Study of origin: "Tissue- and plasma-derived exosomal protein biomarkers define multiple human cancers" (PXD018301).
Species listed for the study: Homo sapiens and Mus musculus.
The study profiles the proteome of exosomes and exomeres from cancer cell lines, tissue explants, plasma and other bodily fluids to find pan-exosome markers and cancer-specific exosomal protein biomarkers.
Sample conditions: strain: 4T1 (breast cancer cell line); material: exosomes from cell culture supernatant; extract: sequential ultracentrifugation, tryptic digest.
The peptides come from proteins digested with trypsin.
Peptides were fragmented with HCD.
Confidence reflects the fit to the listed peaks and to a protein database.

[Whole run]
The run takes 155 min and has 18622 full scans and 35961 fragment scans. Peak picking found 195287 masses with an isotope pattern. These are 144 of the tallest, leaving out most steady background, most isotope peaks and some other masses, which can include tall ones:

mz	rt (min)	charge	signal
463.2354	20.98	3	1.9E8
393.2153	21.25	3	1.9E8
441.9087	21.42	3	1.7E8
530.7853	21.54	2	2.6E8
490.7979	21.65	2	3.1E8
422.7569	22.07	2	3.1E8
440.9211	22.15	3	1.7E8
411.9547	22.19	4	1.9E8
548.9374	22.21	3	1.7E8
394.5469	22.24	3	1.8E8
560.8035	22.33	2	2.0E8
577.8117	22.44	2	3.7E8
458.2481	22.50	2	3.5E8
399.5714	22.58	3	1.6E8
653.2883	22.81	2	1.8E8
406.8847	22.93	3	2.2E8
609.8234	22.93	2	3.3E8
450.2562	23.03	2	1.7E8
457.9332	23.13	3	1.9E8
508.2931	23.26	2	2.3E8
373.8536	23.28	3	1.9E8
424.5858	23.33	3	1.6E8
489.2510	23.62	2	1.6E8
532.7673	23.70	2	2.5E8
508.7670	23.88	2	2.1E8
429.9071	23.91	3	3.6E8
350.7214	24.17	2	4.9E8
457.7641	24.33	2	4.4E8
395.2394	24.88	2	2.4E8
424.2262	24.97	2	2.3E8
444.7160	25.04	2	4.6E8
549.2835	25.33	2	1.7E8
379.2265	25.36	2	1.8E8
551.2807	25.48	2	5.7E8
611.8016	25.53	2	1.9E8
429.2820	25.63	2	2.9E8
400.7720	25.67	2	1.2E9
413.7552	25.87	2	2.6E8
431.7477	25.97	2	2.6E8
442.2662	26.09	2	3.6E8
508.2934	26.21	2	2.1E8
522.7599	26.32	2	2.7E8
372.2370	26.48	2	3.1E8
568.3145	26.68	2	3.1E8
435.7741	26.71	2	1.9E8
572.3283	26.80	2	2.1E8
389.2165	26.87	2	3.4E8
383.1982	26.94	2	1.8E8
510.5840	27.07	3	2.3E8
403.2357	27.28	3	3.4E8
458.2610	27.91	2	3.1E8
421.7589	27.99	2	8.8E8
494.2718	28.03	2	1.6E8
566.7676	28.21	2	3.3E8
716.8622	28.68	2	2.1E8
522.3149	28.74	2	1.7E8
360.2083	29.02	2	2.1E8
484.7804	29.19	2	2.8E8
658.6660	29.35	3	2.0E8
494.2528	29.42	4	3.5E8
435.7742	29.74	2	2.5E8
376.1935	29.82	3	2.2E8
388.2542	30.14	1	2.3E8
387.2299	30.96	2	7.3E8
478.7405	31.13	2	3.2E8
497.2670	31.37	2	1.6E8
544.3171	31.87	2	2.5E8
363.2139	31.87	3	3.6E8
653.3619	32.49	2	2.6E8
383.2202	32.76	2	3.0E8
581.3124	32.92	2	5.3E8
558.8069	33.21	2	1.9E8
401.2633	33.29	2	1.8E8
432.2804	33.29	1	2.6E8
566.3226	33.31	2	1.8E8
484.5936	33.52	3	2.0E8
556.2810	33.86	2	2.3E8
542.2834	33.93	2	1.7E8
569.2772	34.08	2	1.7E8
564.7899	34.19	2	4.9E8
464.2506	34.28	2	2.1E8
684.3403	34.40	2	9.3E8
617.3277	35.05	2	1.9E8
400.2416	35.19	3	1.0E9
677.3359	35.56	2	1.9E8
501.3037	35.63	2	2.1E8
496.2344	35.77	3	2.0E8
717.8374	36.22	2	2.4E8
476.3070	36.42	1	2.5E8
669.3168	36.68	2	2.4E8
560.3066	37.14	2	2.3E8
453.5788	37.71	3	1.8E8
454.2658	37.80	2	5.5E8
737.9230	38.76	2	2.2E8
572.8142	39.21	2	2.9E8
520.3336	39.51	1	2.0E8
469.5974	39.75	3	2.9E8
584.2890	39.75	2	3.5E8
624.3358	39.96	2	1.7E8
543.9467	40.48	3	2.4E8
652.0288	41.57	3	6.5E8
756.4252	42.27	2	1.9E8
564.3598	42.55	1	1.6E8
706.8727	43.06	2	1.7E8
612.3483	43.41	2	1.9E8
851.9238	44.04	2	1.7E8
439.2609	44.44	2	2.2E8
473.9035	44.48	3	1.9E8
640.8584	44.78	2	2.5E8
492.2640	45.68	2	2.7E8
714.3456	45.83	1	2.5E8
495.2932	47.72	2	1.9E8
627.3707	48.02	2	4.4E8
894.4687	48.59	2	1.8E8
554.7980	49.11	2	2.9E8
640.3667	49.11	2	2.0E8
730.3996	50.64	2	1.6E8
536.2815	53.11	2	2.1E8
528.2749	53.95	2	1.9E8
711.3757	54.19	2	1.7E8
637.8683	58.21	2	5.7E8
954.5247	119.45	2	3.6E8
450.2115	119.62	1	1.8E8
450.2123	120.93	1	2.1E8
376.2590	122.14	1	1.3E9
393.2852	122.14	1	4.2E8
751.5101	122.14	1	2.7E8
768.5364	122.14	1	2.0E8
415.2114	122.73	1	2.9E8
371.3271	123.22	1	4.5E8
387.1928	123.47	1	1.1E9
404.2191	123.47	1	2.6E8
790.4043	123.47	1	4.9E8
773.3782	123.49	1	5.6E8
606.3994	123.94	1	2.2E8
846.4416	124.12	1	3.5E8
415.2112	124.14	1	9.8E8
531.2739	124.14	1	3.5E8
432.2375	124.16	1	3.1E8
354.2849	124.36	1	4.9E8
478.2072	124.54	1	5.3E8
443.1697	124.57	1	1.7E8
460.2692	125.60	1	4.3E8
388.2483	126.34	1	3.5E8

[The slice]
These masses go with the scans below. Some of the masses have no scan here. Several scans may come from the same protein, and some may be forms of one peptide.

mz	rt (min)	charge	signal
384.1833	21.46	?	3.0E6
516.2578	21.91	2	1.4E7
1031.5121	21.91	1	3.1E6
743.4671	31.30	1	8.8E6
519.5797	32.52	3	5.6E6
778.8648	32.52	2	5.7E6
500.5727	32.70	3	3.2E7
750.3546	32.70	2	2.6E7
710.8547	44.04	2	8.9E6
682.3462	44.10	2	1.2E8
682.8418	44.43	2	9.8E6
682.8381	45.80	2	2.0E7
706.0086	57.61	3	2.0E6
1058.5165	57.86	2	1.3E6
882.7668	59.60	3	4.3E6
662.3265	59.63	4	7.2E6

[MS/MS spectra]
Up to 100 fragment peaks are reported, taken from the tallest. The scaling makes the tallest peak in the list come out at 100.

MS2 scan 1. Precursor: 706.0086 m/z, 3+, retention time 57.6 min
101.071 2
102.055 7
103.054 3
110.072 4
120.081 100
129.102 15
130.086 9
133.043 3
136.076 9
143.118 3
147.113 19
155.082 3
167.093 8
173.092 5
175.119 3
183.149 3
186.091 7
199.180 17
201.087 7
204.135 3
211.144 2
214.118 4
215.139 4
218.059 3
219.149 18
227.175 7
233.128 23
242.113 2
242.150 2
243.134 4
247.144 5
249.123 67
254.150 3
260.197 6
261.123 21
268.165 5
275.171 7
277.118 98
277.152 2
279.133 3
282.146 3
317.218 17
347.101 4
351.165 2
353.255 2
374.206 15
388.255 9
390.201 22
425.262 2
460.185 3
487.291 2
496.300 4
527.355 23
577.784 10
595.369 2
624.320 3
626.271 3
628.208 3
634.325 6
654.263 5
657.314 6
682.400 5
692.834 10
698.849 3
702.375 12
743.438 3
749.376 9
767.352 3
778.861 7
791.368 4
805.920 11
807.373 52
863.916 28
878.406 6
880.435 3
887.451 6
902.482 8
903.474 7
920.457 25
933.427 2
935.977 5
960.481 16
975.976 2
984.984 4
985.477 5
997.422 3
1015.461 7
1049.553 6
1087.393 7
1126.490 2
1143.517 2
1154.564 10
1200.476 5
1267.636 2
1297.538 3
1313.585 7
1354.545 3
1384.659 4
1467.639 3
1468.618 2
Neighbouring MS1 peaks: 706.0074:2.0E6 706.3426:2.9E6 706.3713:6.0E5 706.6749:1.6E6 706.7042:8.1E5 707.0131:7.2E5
Annotated peaks:
| m/z | ion |
|---|---|
| 147.11 | y1 +K |
| 260.20 | y2 +L |
| 317.22 | y3 +G |
| 527.36 | y5 +PL |
| 960.48 | y9 |
| 1154.56 | y10 +H[+57.0215] |
| 577.78 | y10 2+ |
| 1267.64 | y11 +L |
| 634.33 | y11 2+ |
| 698.85 | y12 2+ +E |
| 778.86 | y13 2+ +C[+57.0215] |
| 807.37 | y14 2+ +G |
| 863.92 | y15 2+ +L |
| 920.46 | y16 2+ +L |
| 984.98 | y17 2+ +E |
| 277.12 | b2 +FE |
| 390.20 | b3 +L |
| 129.10 | y1-H2O |
| 130.09 | y1-NH3 |
| 975.98 | y17-H2O 2+ |
| 249.12 | a2 |
| 183.15 | int(PL-CO) |
| 199.18 | int(LL-CO) |
| 211.14 | int(PL) |
| 215.14 | int(EL-CO) |
| 218.06 | int(GC[+57.0215]) |
| 227.18 | int(LL) |
| 243.13 | int(EL) |
| 268.17 | int(PLG) |
| 347.10 | int(GC[+57.0215]E) |
| 460.19 | int(LGC[+57.0215]E) |
| 102.06 | imm. E |
| 110.07 | imm. H |
| 120.08 | imm. F |
| 133.04 | imm. C(cam) |
| 985.48 | y17 2+ isotope |
Candidates, best first:
#1 FELLGC[+57.0215]ELH[+57.0215]GC[+57.0215]SEPLGLK, about even

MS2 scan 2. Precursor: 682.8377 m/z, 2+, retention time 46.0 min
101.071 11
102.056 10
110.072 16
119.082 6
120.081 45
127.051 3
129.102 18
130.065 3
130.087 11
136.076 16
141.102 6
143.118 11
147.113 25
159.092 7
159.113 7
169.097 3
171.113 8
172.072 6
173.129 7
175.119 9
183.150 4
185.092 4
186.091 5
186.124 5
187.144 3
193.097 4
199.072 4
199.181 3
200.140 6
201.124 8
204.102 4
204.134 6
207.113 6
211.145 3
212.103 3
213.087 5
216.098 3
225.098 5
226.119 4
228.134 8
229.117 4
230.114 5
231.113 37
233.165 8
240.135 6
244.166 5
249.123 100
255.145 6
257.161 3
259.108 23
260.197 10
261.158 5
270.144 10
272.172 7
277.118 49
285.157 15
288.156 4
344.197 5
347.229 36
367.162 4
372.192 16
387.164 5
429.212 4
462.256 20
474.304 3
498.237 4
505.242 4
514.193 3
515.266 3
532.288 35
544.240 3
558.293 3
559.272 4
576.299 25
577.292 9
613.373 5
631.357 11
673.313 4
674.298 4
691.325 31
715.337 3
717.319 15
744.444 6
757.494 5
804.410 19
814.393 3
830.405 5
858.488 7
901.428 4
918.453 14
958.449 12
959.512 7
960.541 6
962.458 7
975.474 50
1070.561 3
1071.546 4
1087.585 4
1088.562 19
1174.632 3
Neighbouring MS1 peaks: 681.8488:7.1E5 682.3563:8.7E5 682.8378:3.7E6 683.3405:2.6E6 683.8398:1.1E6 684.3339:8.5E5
Annotated peaks:
| m/z | ion |
|---|---|
| 147.11 | y1 +K |
| 260.20 | y2 +L |
| 347.23 | y3 +S |
| 462.26 | y4 +N[+0.9840] |
| 576.30 | y5 +N |
| 691.33 | y6 +D |
| 804.41 | y7 +L |
| 918.45 | y8 +N |
| 975.47 | y9 +G |
| 1088.56 | y10 +L |
| 277.12 | b2 +EF |
| 129.10 | y1-H2O |
| 130.09 | y1-NH3 |
| 558.29 | y5-H2O |
| 559.27 | y5-NH3 |
| 673.31 | y6-H2O |
| 674.30 | y6-NH3 |
| 901.43 | y8-NH3 |
| 958.45 | y9-NH3 |
| 259.11 | b2-H2O |
| 372.19 | b3-H2O |
| 429.21 | b4-H2O |
| 544.24 | b5-NH3 |
| 102.06 | a1 |
| 249.12 | a2 |
| 143.12 | int(LG-CO) |
| 171.11 | int(LG) |
| 172.07 | int(GN) |
| 173.13 | int(SL-CO) |
| 200.14 | int(NL-CO) |
| 201.12 | int(SL) |
| 228.13 | int(NL) |
| 229.12 | int(LD) |
| 233.17 | int(FL-CO) |
| 261.16 | int(FL) |
| 285.16 | int(LGN) |
| 120.08 | imm. F |
Candidates, best first:
#1 EFLGNLDNN[+0.9840]SLK, almost certain

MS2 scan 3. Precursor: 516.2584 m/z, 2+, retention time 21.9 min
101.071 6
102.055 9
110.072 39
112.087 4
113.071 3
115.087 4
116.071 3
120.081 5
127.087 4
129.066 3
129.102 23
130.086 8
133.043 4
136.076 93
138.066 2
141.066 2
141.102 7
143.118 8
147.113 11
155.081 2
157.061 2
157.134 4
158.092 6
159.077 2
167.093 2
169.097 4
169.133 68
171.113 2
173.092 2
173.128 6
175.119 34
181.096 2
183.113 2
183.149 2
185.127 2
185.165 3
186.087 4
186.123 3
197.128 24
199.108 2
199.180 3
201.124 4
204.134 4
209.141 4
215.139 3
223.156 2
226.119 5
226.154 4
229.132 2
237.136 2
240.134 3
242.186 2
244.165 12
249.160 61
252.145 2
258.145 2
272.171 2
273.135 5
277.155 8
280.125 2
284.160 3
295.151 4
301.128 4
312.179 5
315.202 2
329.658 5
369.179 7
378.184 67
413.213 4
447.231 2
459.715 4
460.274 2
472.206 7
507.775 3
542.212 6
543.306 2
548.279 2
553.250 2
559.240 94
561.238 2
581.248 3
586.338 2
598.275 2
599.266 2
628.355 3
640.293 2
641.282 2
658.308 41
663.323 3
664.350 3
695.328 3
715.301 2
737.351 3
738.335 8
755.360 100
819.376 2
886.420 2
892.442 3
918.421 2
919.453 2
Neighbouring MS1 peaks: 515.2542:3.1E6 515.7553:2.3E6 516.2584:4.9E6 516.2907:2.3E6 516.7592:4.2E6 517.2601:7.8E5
Annotated peaks:
| m/z | ion |
|---|---|
| 175.12 | y1 +R |
| 312.18 | y2 +H |
| 472.21 | y3 +C[+57.0215] |
| 559.24 | y4 +S |
| 280.13 | y4 2+ |
| 658.31 | y5 +V |
| 329.66 | y5 2+ |
| 755.36 | y6 +P |
| 378.18 | y6 2+ |
| 918.42 | y7 +Y |
| 459.72 | y7 2+ |
| 277.16 | b2 +LY |
| 158.09 | y1-NH3 |
| 295.15 | y2-NH3 |
| 542.21 | y4-NH3 |
| 640.29 | y5-H2O |
| 641.28 | y5-NH3 |
| 737.35 | y6-H2O |
| 738.34 | y6-NH3 |
| 369.18 | y6-H2O 2+ |
| 249.16 | a2 |
| 169.13 | int(PV-CO) |
| 197.13 | int(PV) |
| 284.16 | int(PVS) |
| 581.25 | int(PVSC[+57.0215]H) |
| 110.07 | imm. H |
| 112.09 | imm. R-NH3 |
| 133.04 | imm. C(cam) |
| 136.08 | imm. Y |
Candidates, best first:
#1 LYPVSC[+57.0215]HR, almost certain

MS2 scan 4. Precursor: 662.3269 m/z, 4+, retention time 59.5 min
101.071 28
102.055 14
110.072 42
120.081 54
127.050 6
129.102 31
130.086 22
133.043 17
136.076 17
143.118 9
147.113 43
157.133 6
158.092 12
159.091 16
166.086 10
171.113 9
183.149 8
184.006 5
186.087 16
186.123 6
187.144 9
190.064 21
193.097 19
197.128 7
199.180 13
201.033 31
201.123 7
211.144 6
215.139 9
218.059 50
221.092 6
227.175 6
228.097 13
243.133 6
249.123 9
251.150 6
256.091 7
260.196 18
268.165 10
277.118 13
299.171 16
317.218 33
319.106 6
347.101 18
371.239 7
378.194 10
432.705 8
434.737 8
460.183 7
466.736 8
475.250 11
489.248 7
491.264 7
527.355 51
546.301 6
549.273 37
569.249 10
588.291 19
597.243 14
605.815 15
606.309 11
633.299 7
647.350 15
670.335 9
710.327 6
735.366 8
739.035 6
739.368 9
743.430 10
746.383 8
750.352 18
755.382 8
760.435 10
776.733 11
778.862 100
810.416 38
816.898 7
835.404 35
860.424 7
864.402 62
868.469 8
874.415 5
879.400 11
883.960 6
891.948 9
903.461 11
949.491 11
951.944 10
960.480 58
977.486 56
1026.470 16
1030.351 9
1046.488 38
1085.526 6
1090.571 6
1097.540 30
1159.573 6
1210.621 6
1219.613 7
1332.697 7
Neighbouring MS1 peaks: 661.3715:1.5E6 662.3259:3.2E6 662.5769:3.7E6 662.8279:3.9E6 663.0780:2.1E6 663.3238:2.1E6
Annotated peaks:
| m/z | ion |
|---|---|
| 147.11 | y1 +K |
| 260.20 | y2 +L |
| 317.22 | y3 +G |
| 527.36 | y5 +PL |
| 743.43 | y7 +SE |
| 903.46 | y8 +C[+57.0215] |
| 960.48 | y9 +G |
| 1097.54 | y10 +H |
| 549.27 | y10 2+ |
| 1210.62 | y11 +L |
| 605.82 | y11 2+ |
| 670.34 | y12 2+ +E |
| 750.35 | y13 2+ +C[+57.0215] |
| 778.86 | y14 2+ +G |
| 835.40 | y15 2+ +L |
| 891.95 | y16 2+ +L |
| 739.04 | y19 3+ +RFE |
| 776.73 | y20 3+ +L |
| 810.42 | y21 3+ +T |
| 218.06 | b2 +GC[+57.0215] |
| 319.11 | b3 +T |
| 588.29 | b5 +LR |
| 735.37 | b6 +F |
| 864.40 | b7 +E |
| 432.71 | b7 2+ |
| 977.49 | b8 +L |
| 489.25 | b8 2+ |
| 1090.57 | b9 +L |
| 129.10 | y1-H2O |
| 130.09 | y1-NH3 |
| 710.33 | b12-NH3 2+ |
| 190.06 | a2 |
| 949.49 | a8 |
| 143.12 | int(LG-CO) |
| 171.11 | int(LG) |
| 183.15 | int(PL-CO) |
| 187.14 | int(TL-CO) |
| 197.13 | int(TL-H2O) |
| 199.18 | int(LL-CO) |
| 211.14 | int(PL) |
| 215.14 | int(TL) |
| 227.18 | int(LL) |
| 243.13 | int(EL) |
| 249.12 | int(FE-CO) |
| 251.15 | int(LH) |
| 268.17 | int(PLG) |
| 277.12 | int(FE) |
| 347.10 | int(GC[+57.0215]E) |
| 371.24 | int(TLR) |
| 460.18 | int(LGC[+57.0215]E) |
| 546.30 | int(LRFE) |
| 102.06 | imm. E |
| 110.07 | imm. H |
| 120.08 | imm. F |
| 133.04 | imm. C(cam) |
| 739.37 | y19 3+ isotope |
Candidates, best first:
#1 GC[+57.0215]TLRFELLGC[+57.0215]ELHGC[+57.0215]SEPLGLK, almost certain

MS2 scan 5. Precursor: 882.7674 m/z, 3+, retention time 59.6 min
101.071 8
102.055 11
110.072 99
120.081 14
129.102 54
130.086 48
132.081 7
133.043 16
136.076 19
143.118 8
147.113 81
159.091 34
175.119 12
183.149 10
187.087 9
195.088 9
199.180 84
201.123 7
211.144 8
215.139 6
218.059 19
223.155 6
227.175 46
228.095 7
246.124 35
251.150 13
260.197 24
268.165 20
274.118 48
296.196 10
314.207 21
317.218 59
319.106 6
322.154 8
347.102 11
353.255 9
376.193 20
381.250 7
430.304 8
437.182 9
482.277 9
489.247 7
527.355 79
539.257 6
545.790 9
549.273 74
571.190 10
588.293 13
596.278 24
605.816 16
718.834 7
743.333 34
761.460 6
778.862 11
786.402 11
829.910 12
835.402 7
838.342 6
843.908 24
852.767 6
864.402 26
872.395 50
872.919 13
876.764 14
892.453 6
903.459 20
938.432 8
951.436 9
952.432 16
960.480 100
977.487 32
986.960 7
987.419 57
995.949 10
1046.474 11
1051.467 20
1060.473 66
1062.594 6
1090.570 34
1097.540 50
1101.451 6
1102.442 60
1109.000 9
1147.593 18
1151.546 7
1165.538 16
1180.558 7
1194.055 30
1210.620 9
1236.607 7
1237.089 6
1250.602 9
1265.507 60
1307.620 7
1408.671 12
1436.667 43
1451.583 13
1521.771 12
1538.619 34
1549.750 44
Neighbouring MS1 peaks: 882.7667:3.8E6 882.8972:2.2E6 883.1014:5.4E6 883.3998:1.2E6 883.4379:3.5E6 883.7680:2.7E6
Same neutral mass as scan 4, at another charge and at about the same time. Recurring here: that scan's y8, y9, y10, y10 2+, y11, y11 2+, y14 2+ and y15 2+.
Annotated peaks:
| m/z | ion |
|---|---|
| 147.11 | y1 +K |
| 260.20 | y2 +L |
| 317.22 | y3 +G |
| 430.30 | y4 +L |
| 527.36 | y5 +P |
| 903.46 | y8 +C[+57.0215]SE |
| 960.48 | y9 +G |
| 1097.54 | y10 +H |
| 549.27 | y10 2+ |
| 1210.62 | y11 +L |
| 605.82 | y11 2+ |
| 778.86 | y14 2+ +GC[+57.0215]E |
| 835.40 | y15 2+ +L |
| 218.06 | b2 +GC[+57.0215] |
| 319.11 | b3 +T |
| 588.29 | b5 +LR |
| 864.40 | b7 +FE |
| 977.49 | b8 +L |
| 489.25 | b8 2+ |
| 1090.57 | b9 +L |
| 545.79 | b9 2+ |
| 1147.59 | b10 +G |
| 1307.62 | b11 +C[+57.0215] |
| 1436.67 | b12 +E |
| 718.83 | b12 2+ |
| 1549.75 | b13 +L |
| 843.91 | b14 2+ +H |
| 952.43 | b16 2+ +GC[+57.0215] |
| 995.95 | b17 2+ +S |
| 1060.47 | b18 2+ +E |
| 1109.00 | b19 2+ +P |
| 1165.54 | b20 2+ +L |
| 1194.06 | b21 2+ +G |
| 1250.60 | b22 2+ +L |
| 129.10 | y1-H2O |
| 130.09 | y1-NH3 |
| 1051.47 | b18-H2O 2+ |
| 1408.67 | a12 |
| 876.76 | parent-H2O 3+ |
| 183.15 | int(PL-CO) |
| 195.09 | int(HG) |
| 211.14 | int(PL) |
| 215.14 | int(TL) |
| 223.16 | int(LH-CO) |
| 251.15 | int(LH) |
| 268.17 | int(PLG) |
| 347.10 | int(GC[+57.0215]E) |
| 381.25 | int(PLGL) |
| 102.06 | imm. E |
| 110.07 | imm. H |
| 120.08 | imm. F |
| 133.04 | imm. C(cam) |
Candidates, best first:
#1 GC[+57.0215]TLRFELLGC[+57.0215]ELHGC[+57.0215]SEPLGLK, almost certain
Likely also present: LISWYDNEFGYSNR/2 at m/z 882.40, with y1 175.12, b2 227.18, b3 314.21, y3 376.19, y4 539.26, y5 596.28, y7 872.40, y9 1101.45

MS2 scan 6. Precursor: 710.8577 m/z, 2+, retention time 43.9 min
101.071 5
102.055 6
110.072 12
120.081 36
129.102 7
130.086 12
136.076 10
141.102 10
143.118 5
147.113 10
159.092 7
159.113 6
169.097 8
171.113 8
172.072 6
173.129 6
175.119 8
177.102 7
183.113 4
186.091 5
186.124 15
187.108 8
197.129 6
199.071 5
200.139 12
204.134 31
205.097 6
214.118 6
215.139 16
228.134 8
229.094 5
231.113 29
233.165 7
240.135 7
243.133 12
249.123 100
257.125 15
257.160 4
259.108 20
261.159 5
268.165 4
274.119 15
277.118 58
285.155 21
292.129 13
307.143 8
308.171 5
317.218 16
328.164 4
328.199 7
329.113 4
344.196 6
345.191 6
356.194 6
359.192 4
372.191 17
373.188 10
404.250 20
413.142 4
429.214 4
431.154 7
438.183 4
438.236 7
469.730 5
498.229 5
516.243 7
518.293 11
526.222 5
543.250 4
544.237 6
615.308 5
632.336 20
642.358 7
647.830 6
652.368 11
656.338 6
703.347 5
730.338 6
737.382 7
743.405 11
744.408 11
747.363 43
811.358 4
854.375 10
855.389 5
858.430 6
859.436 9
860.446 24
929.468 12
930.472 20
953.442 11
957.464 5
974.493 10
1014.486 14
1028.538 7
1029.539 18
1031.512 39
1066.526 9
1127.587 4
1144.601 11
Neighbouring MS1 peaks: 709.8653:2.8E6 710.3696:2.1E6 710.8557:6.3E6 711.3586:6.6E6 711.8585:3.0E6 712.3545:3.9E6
Annotated peaks: no assignments
Candidates, best first: none found

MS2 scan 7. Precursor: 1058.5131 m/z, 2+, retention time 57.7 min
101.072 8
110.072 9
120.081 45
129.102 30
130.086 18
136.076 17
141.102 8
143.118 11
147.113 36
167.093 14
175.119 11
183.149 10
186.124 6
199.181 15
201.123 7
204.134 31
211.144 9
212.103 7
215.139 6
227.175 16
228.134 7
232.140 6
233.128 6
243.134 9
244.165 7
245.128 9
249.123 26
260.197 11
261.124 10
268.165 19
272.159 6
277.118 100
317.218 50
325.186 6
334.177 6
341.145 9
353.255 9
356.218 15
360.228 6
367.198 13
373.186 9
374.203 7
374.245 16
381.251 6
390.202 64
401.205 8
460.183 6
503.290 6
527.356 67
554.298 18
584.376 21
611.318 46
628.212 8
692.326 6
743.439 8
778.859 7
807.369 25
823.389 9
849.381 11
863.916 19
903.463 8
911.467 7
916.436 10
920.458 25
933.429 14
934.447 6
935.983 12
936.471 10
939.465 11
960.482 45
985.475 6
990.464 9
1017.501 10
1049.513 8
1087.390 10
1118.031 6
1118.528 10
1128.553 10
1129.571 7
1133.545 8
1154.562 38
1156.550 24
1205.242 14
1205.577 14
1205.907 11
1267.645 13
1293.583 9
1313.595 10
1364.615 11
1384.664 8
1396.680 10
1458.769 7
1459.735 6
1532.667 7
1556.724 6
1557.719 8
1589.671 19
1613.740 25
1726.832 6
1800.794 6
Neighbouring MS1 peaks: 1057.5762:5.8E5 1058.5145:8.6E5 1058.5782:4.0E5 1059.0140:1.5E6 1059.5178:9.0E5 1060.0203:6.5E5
Relative to scan 4, the neutral mass is about 530.27 Da lighter. Shared peaks include scan 4's y1, y2, y3, y5, y8 and y9.
Annotated peaks:
| m/z | ion |
|---|---|
| 147.11 | y1 +K |
| 260.20 | y2 +L |
| 317.22 | y3 +G |
| 527.36 | y5 +PL |
| 903.46 | y8 +C[+57.0215]SE |
| 960.48 | y9 +G |
| 1154.56 | y10 +H[+57.0215] |
| 1267.65 | y11 +L |
| 1396.68 | y12 +E |
| 1556.72 | y13 +C[+57.0215] |
| 778.86 | y13 2+ |
| 1613.74 | y14 +G |
| 807.37 | y14 2+ |
| 1726.83 | y15 +L |
| 863.92 | y15 2+ |
| 920.46 | y16 2+ +L |
| 277.12 | b2 +FE |
| 390.20 | b3 +L |
| 503.29 | b4 +L |
| 849.38 | b7 +GC[+57.0215]E |
| 1156.55 | b9 +LH[+57.0215] |
| 1589.67 | b13 |
| 129.10 | y1-H2O |
| 130.09 | y1-NH3 |
| 249.12 | a2 |
| 1128.55 | a9 |
| 1049.51 | parent-H2O 2+ |
| 183.15 | int(PL-CO) |
| 199.18 | int(LL-CO) |
| 211.14 | int(PL) |
| 215.14 | int(EL-CO) |
| 227.18 | int(LL) |
| 243.13 | int(EL) |
| 268.17 | int(PLG) |
| 356.22 | int(ELL) |
| 381.25 | int(PLGL) |
| 460.18 | int(LGC[+57.0215]E) |
| 110.07 | imm. H |
| 120.08 | imm. F |
| 1557.72 | y13 isotope |
Candidates, best first:
#1 FELLGC[+57.0215]ELH[+57.0215]GC[+57.0215]SEPLGLK, more likely than not

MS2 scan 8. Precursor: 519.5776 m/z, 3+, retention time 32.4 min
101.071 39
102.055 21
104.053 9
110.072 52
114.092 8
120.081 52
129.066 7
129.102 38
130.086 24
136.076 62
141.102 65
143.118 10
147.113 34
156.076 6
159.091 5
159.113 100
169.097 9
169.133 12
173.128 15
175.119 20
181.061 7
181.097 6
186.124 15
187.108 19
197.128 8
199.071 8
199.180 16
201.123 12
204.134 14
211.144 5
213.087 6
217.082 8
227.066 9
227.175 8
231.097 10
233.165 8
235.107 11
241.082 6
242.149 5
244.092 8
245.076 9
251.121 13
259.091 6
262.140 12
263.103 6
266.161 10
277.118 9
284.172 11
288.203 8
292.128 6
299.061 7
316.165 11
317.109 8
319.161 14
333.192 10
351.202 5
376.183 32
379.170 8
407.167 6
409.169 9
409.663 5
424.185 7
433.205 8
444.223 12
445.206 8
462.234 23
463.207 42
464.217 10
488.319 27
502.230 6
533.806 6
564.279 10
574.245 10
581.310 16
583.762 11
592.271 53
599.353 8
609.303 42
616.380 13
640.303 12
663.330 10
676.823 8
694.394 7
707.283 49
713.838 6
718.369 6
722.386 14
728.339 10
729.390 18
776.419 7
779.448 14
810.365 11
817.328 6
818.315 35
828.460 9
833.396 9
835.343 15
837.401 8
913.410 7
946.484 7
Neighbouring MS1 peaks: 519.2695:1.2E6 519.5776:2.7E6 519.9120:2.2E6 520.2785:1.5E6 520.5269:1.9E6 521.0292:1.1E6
Annotated peaks:
| m/z | ion |
|---|---|
| 147.11 | y1 +K |
| 262.14 | y2 +D |
| 319.16 | y3 +G |
| 376.18 | y4 +G |
| 707.28 | y7 +DES |
| 835.34 | y8 +Q |
| 186.12 | b1 +[+57.0215]-K |
| 333.19 | b2 +F |
| 462.23 | b3 +E |
| 609.30 | b4 +F |
| 722.39 | b5 +I |
| 129.10 | y1-H2O |
| 130.09 | y1-NH3 |
| 574.25 | y6-H2O |
| 817.33 | y8-H2O |
| 818.32 | y8-NH3 |
| 409.17 | y8-H2O 2+ |
| 409.66 | y8-NH3 2+ |
| 316.17 | b2-NH3 |
| 444.22 | b3-H2O |
| 445.21 | b3-NH3 |
| 592.27 | b4-NH3 |
| 581.31 | a4 |
| 694.39 | a5 |
| 317.11 | int(SGGD) |
| 424.19 | int(FEF) |
| 101.07 | imm. Q |
| 102.06 | imm. E |
| 120.08 | imm. F |
Candidates, best first:
#1 [+57.0215]-KFEFIQDESGGDK, more likely than not
#2 K[+57.0215]FEFIQDESGGDK, less likely
The site of the modification is ambiguous.

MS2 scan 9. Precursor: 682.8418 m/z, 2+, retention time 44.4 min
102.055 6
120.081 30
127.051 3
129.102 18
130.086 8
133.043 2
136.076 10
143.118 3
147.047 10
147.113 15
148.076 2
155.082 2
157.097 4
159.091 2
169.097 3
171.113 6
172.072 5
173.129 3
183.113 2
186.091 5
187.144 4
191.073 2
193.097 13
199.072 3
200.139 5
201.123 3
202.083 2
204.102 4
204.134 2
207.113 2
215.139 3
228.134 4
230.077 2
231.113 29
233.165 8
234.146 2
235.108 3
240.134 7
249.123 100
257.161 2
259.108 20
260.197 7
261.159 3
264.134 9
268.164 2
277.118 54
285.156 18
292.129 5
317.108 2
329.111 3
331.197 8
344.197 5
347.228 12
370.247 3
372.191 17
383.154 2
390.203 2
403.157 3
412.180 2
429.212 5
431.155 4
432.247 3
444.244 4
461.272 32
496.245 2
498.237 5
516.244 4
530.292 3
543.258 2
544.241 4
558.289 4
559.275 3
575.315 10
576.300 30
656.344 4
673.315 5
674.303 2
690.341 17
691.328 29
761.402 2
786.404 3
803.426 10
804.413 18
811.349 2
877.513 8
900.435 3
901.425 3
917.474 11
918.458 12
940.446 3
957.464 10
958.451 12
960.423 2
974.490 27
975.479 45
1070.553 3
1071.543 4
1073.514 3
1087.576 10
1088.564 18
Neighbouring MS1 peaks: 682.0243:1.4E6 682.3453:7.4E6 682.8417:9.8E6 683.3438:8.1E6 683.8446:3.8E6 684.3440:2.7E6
The same precursor as scan 2, but 2 min earlier. A modification may sit on another residue here, which would move the fragments between the two sites. The peaks in common include that scan's y2, y3, y5, y6, y7, y8, y9 and y10.
Annotated peaks:
| m/z | ion |
|---|---|
| 147.11 | y1 +K |
| 260.20 | y2 +L |
| 347.23 | y3 +S |
| 461.27 | y4 +N |
| 576.30 | y5 +N[+0.9840] |
| 691.33 | y6 +D |
| 804.41 | y7 +L |
| 918.46 | y8 +N |
| 975.48 | y9 +G |
| 1088.56 | y10 +L |
| 277.12 | b2 +EF |
| 390.20 | b3 +L |
| 129.10 | y1-H2O |
| 130.09 | y1-NH3 |
| 444.24 | y4-NH3 |
| 558.29 | y5-H2O |
| 559.28 | y5-NH3 |
| 673.32 | y6-H2O |
| 674.30 | y6-NH3 |
| 786.40 | y7-H2O |
| 900.44 | y8-H2O |
| 901.43 | y8-NH3 |
| 957.46 | y9-H2O |
| 958.45 | y9-NH3 |
| 1070.55 | y10-H2O |
| 1071.54 | y10-NH3 |
| 259.11 | b2-H2O |
| 372.19 | b3-H2O |
| 429.21 | b4-H2O |
| 543.26 | b5-H2O |
| 544.24 | b5-NH3 |
| 656.34 | b6-H2O |
| 102.06 | a1 |
| 249.12 | a2 |
| 143.12 | int(LG-CO) |
| 171.11 | int(LG) |
| 172.07 | int(GN) |
| 173.13 | int(SL-CO) |
| 183.11 | int(SL-H2O) |
| 200.14 | int(NL-CO) |
| 201.12 | int(SL) |
| 202.08 | int(NS) |
| 228.13 | int(NL) |
| 230.08 | int(N[+0.9840]N) |
| 233.17 | int(FL-CO) |
| 261.16 | int(FL) |
| 285.16 | int(LGN) |
| 317.11 | int(N[+0.9840]NS) |
| 120.08 | imm. F |
Candidates, best first:
#1 EFLGNLDN[+0.9840]NSLK, highly likely

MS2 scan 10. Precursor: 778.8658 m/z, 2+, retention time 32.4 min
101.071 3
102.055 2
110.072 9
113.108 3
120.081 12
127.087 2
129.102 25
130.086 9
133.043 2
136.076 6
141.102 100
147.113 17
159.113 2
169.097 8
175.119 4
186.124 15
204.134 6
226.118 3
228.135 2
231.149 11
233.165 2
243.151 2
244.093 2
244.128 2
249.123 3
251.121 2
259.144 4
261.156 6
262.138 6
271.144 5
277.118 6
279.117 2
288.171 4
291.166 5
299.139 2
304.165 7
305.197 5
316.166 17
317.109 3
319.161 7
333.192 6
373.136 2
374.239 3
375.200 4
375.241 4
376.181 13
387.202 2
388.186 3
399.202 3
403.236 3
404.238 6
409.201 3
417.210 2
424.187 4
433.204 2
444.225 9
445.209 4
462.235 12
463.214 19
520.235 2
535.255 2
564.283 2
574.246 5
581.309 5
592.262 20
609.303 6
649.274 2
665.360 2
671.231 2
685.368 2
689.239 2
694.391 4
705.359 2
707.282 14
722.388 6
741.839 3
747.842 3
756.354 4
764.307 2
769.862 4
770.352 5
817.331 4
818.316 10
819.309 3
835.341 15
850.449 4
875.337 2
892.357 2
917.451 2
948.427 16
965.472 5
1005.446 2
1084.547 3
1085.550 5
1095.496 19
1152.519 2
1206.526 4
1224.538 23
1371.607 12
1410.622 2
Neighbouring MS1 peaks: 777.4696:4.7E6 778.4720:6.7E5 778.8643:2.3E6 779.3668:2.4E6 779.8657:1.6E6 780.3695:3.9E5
Annotated peaks:
| m/z | ion |
|---|---|
| 147.11 | y1 +K |
| 262.14 | y2 +D |
| 319.16 | y3 +G |
| 376.18 | y4 +G |
| 463.21 | y5 +S |
| 592.26 | y6 +E |
| 707.28 | y7 +D |
| 835.34 | y8 +Q |
| 948.43 | y9 +I |
| 1095.50 | y10 +F |
| 1224.54 | y11 +E |
| 1371.61 | y12 +F |
| 186.12 | b1 +[+57.0215]-K |
| 333.19 | b2 +F |
| 462.24 | b3 +E |
| 609.30 | b4 +F |
| 722.39 | b5 +I |
| 850.45 | b6 +Q |
| 965.47 | b7 +D |
| 1410.62 | b12 |
| 129.10 | y1-H2O |
| 130.09 | y1-NH3 |
| 244.13 | y2-H2O |
| 574.25 | y6-H2O |
| 817.33 | y8-H2O |
| 818.32 | y8-NH3 |
| 1206.53 | y11-H2O |
| 316.17 | b2-NH3 |
| 444.23 | b3-H2O |
| 445.21 | b3-NH3 |
| 705.36 | b5-NH3 |
| 417.21 | b6-NH3 2+ |
| 305.20 | a2 |
| 581.31 | a4 |
| 694.39 | a5 |
| 769.86 | parent-H2O 2+ |
| 770.35 | parent-NH3 2+ |
| 244.09 | int(QD) |
| 249.12 | int(FE-CO) |
| 277.12 | int(FE) |
| 317.11 | int(SGGD) |
| 373.14 | int(QDE) |
| 424.19 | int(FEF) |
| 101.07 | imm. Q |
| 102.06 | imm. E |
| 120.08 | imm. F |
Candidates, best first:
#1 [+57.0215]-KFEFIQDESGGDK, highly likely

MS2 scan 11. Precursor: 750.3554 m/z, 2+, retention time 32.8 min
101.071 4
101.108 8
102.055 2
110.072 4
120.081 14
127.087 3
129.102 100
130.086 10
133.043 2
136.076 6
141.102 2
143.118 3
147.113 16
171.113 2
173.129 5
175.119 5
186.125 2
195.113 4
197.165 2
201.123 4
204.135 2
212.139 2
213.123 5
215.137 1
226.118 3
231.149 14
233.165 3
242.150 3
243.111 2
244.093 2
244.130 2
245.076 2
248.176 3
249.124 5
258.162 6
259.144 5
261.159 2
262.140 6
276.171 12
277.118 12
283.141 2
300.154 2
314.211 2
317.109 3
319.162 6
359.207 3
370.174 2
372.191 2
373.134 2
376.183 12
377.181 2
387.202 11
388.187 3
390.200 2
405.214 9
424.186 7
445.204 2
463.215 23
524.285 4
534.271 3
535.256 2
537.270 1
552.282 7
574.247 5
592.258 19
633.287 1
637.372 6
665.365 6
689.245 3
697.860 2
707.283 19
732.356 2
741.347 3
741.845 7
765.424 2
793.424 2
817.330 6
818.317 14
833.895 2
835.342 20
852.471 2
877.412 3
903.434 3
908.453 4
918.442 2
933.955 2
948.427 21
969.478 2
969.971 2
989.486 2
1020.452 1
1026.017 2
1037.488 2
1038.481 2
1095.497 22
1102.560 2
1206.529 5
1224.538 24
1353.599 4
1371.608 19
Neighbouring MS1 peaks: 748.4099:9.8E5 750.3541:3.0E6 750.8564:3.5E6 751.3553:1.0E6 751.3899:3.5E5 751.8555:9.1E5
Against scan 10, this peptide measures about 57.02 Da lighter. The peaks in common include that scan's y5, y6, y7, y8, y9, y10, y11 and y12. Moved by the same mass: scan 10's b2 to 276.17, b3 to 405.21, b4 to 552.28, b5 to 665.37, b6 to 793.42.
Annotated peaks:
| m/z | ion |
|---|---|
| 147.11 | y1 +K |
| 262.14 | y2 +D |
| 319.16 | y3 +G |
| 376.18 | y4 +G |
| 463.22 | y5 +S |
| 592.26 | y6 +E |
| 707.28 | y7 +D |
| 835.34 | y8 +Q |
| 948.43 | y9 +I |
| 1095.50 | y10 +F |
| 1224.54 | y11 +E |
| 1371.61 | y12 +F |
| 276.17 | b2 +KF |
| 405.21 | b3 +E |
| 552.28 | b4 +F |
| 665.37 | b5 +I |
| 793.42 | b6 +Q |
| 908.45 | b7 +D |
| 1037.49 | b8 +E |
| 1353.60 | b12 |
| 129.10 | y1-H2O |
| 130.09 | y1-NH3 |
| 244.13 | y2-H2O |
| 445.20 | y5-H2O |
| 574.25 | y6-H2O |
| 817.33 | y8-H2O |
| 818.32 | y8-NH3 |
| 1206.53 | y11-H2O |
| 258.16 | b2-H2O |
| 259.14 | b2-NH3 |
| 387.20 | b3-H2O |
| 388.19 | b3-NH3 |
| 534.27 | b4-H2O |
| 535.26 | b4-NH3 |
| 101.11 | a1 |
| 248.18 | a2 |
| 524.29 | a4 |
| 637.37 | a5 |
| 765.42 | a6 |
| 741.35 | parent-H2O 2+ |
| 741.85 | parent-NH3 2+ |
| 233.17 | int(FI-CO) |
| 242.15 | int(IQ) |
| 244.09 | int(QD) |
| 245.08 | int(DE) |
| 249.12 | int(FE-CO) |
| 261.16 | int(FI) |
| 277.12 | int(FE) |
| 317.11 | int(SGGD) |
| 372.19 | int(EFI-H2O) |
| 373.13 | int(QDE) |
| 390.20 | int(EFI) |
| 424.19 | int(FEF) |
| 537.27 | int(FEFI) |
| 101.07 | imm. Q |
| 102.06 | imm. E |
| 120.08 | imm. F |
Candidates, best first:
#1 KFEFIQDESGGDK, almost certain
Likely also present: VAEVLAGEGHLYSR/2 at m/z 750.89, with b2 171.11, y1 175.12, b3 300.15, y8 918.44, y9 989.49, y10 1102.56

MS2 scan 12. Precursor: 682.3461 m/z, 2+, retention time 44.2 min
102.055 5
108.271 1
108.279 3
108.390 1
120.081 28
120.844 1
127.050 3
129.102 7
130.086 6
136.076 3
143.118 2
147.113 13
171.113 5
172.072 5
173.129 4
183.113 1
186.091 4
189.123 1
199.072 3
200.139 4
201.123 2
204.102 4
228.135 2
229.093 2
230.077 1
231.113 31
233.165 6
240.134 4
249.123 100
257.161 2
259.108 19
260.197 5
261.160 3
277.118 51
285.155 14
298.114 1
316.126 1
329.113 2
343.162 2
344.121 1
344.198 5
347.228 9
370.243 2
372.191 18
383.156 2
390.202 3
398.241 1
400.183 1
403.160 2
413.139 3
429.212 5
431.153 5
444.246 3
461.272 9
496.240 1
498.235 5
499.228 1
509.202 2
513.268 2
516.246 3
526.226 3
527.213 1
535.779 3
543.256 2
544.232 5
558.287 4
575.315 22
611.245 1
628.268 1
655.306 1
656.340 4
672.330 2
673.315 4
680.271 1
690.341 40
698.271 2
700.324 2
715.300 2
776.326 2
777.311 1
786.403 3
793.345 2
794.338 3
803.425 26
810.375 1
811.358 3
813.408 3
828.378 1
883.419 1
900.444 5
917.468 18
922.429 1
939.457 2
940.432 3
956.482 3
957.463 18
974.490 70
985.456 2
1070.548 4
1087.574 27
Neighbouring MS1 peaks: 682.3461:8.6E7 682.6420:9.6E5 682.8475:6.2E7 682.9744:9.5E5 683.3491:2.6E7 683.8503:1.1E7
Relative to scan 2, this peptide measures about 0.98 Da lighter. Shared peaks include that scan's b2, y1, y2 and y3. Shifted by that mass: scan 2's y4 to 461.27, y5 to 575.32, y6 to 690.34, y7 to 803.43, y8 to 917.47.
Annotated peaks:
| m/z | ion |
|---|---|
| 147.11 | y1 +K |
| 260.20 | y2 +L |
| 347.23 | y3 +S |
| 461.27 | y4 +N |
| 575.32 | y5 +N |
| 690.34 | y6 +D |
| 803.43 | y7 +L |
| 917.47 | y8 +N |
| 974.49 | y9 +G |
| 1087.57 | y10 +L |
| 277.12 | b2 +EF |
| 390.20 | b3 +L |
| 129.10 | y1-H2O |
| 130.09 | y1-NH3 |
| 444.25 | y4-NH3 |
| 558.29 | y5-NH3 |
| 672.33 | y6-H2O |
| 673.32 | y6-NH3 |
| 786.40 | y7-NH3 |
| 900.44 | y8-NH3 |
| 956.48 | y9-H2O |
| 957.46 | y9-NH3 |
| 1070.55 | y10-NH3 |
| 535.78 | y10-NH3 2+ |
| 259.11 | b2-H2O |
| 372.19 | b3-H2O |
| 429.21 | b4-H2O |
| 543.26 | b5-H2O |
| 656.34 | b6-H2O |
| 102.06 | a1 |
| 249.12 | a2 |
| 143.12 | int(LG-CO) |
| 171.11 | int(LG) |
| 172.07 | int(GN) |
| 173.13 | int(SL-CO) |
| 183.11 | int(SL-H2O) |
| 200.14 | int(NL-CO) |
| 201.12 | int(SL) |
| 228.14 | int(NL) |
| 229.09 | int(NN) |
| 230.08 | int(DN) |
| 233.17 | int(FL-CO) |
| 261.16 | int(FL) |
| 285.16 | int(LGN) |
| 298.11 | int(NNS-H2O) |
| 316.13 | int(NNS) |
| 343.16 | int(NLD) |
| 344.12 | int(DNN) |
| 398.24 | int(LGNL) |
| 400.18 | int(GNLD) |
| 431.15 | int(DNNS) |
| 120.08 | imm. F |
Candidates, best first:
#1 EFLGNLDNNSLK, almost certain

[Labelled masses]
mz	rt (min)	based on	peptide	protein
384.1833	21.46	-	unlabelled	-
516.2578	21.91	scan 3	LYPVSC[+57.0215]HR	Mfge8
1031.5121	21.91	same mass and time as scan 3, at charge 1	LYPVSC[+57.0215]HR	Mfge8
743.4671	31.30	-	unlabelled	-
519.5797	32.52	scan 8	[+57.0215]-KFEFIQDESGGDK (site uncertain)	Mfge8
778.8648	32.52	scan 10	[+57.0215]-KFEFIQDESGGDK	Mfge8
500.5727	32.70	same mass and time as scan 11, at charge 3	KFEFIQDESGGDK	Mfge8
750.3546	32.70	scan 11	KFEFIQDESGGDK	Mfge8
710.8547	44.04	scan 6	unlabelled	-
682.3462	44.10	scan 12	EFLGNLDNNSLK	Mfge8
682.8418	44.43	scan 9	EFLGNLDN[+0.9840]NSLK	Mfge8
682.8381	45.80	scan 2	EFLGNLDNN[+0.9840]SLK	Mfge8
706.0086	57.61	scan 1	FELLGC[+57.0215]ELH[+57.0215]GC[+57.0215]SEPLGLK (only a guess)	Mfge8, if the peptide is right
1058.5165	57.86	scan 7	FELLGC[+57.0215]ELH[+57.0215]GC[+57.0215]SEPLGLK (uncertain)	Mfge8, if the peptide is right
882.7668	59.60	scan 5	GC[+57.0215]TLRFELLGC[+57.0215]ELHGC[+57.0215]SEPLGLK	Mfge8
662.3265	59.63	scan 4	GC[+57.0215]TLRFELLGC[+57.0215]ELHGC[+57.0215]SEPLGLK	Mfge8

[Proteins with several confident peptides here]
- Scans 2, 3, 4, 5, 8, 9, 10, 11 and 12: 4 peptides of Lactadherin (Mfge8, P21956). These scans cover residues 246-270 and 285-315 of its 463 residues. Scans 1 and 7 may belong here too.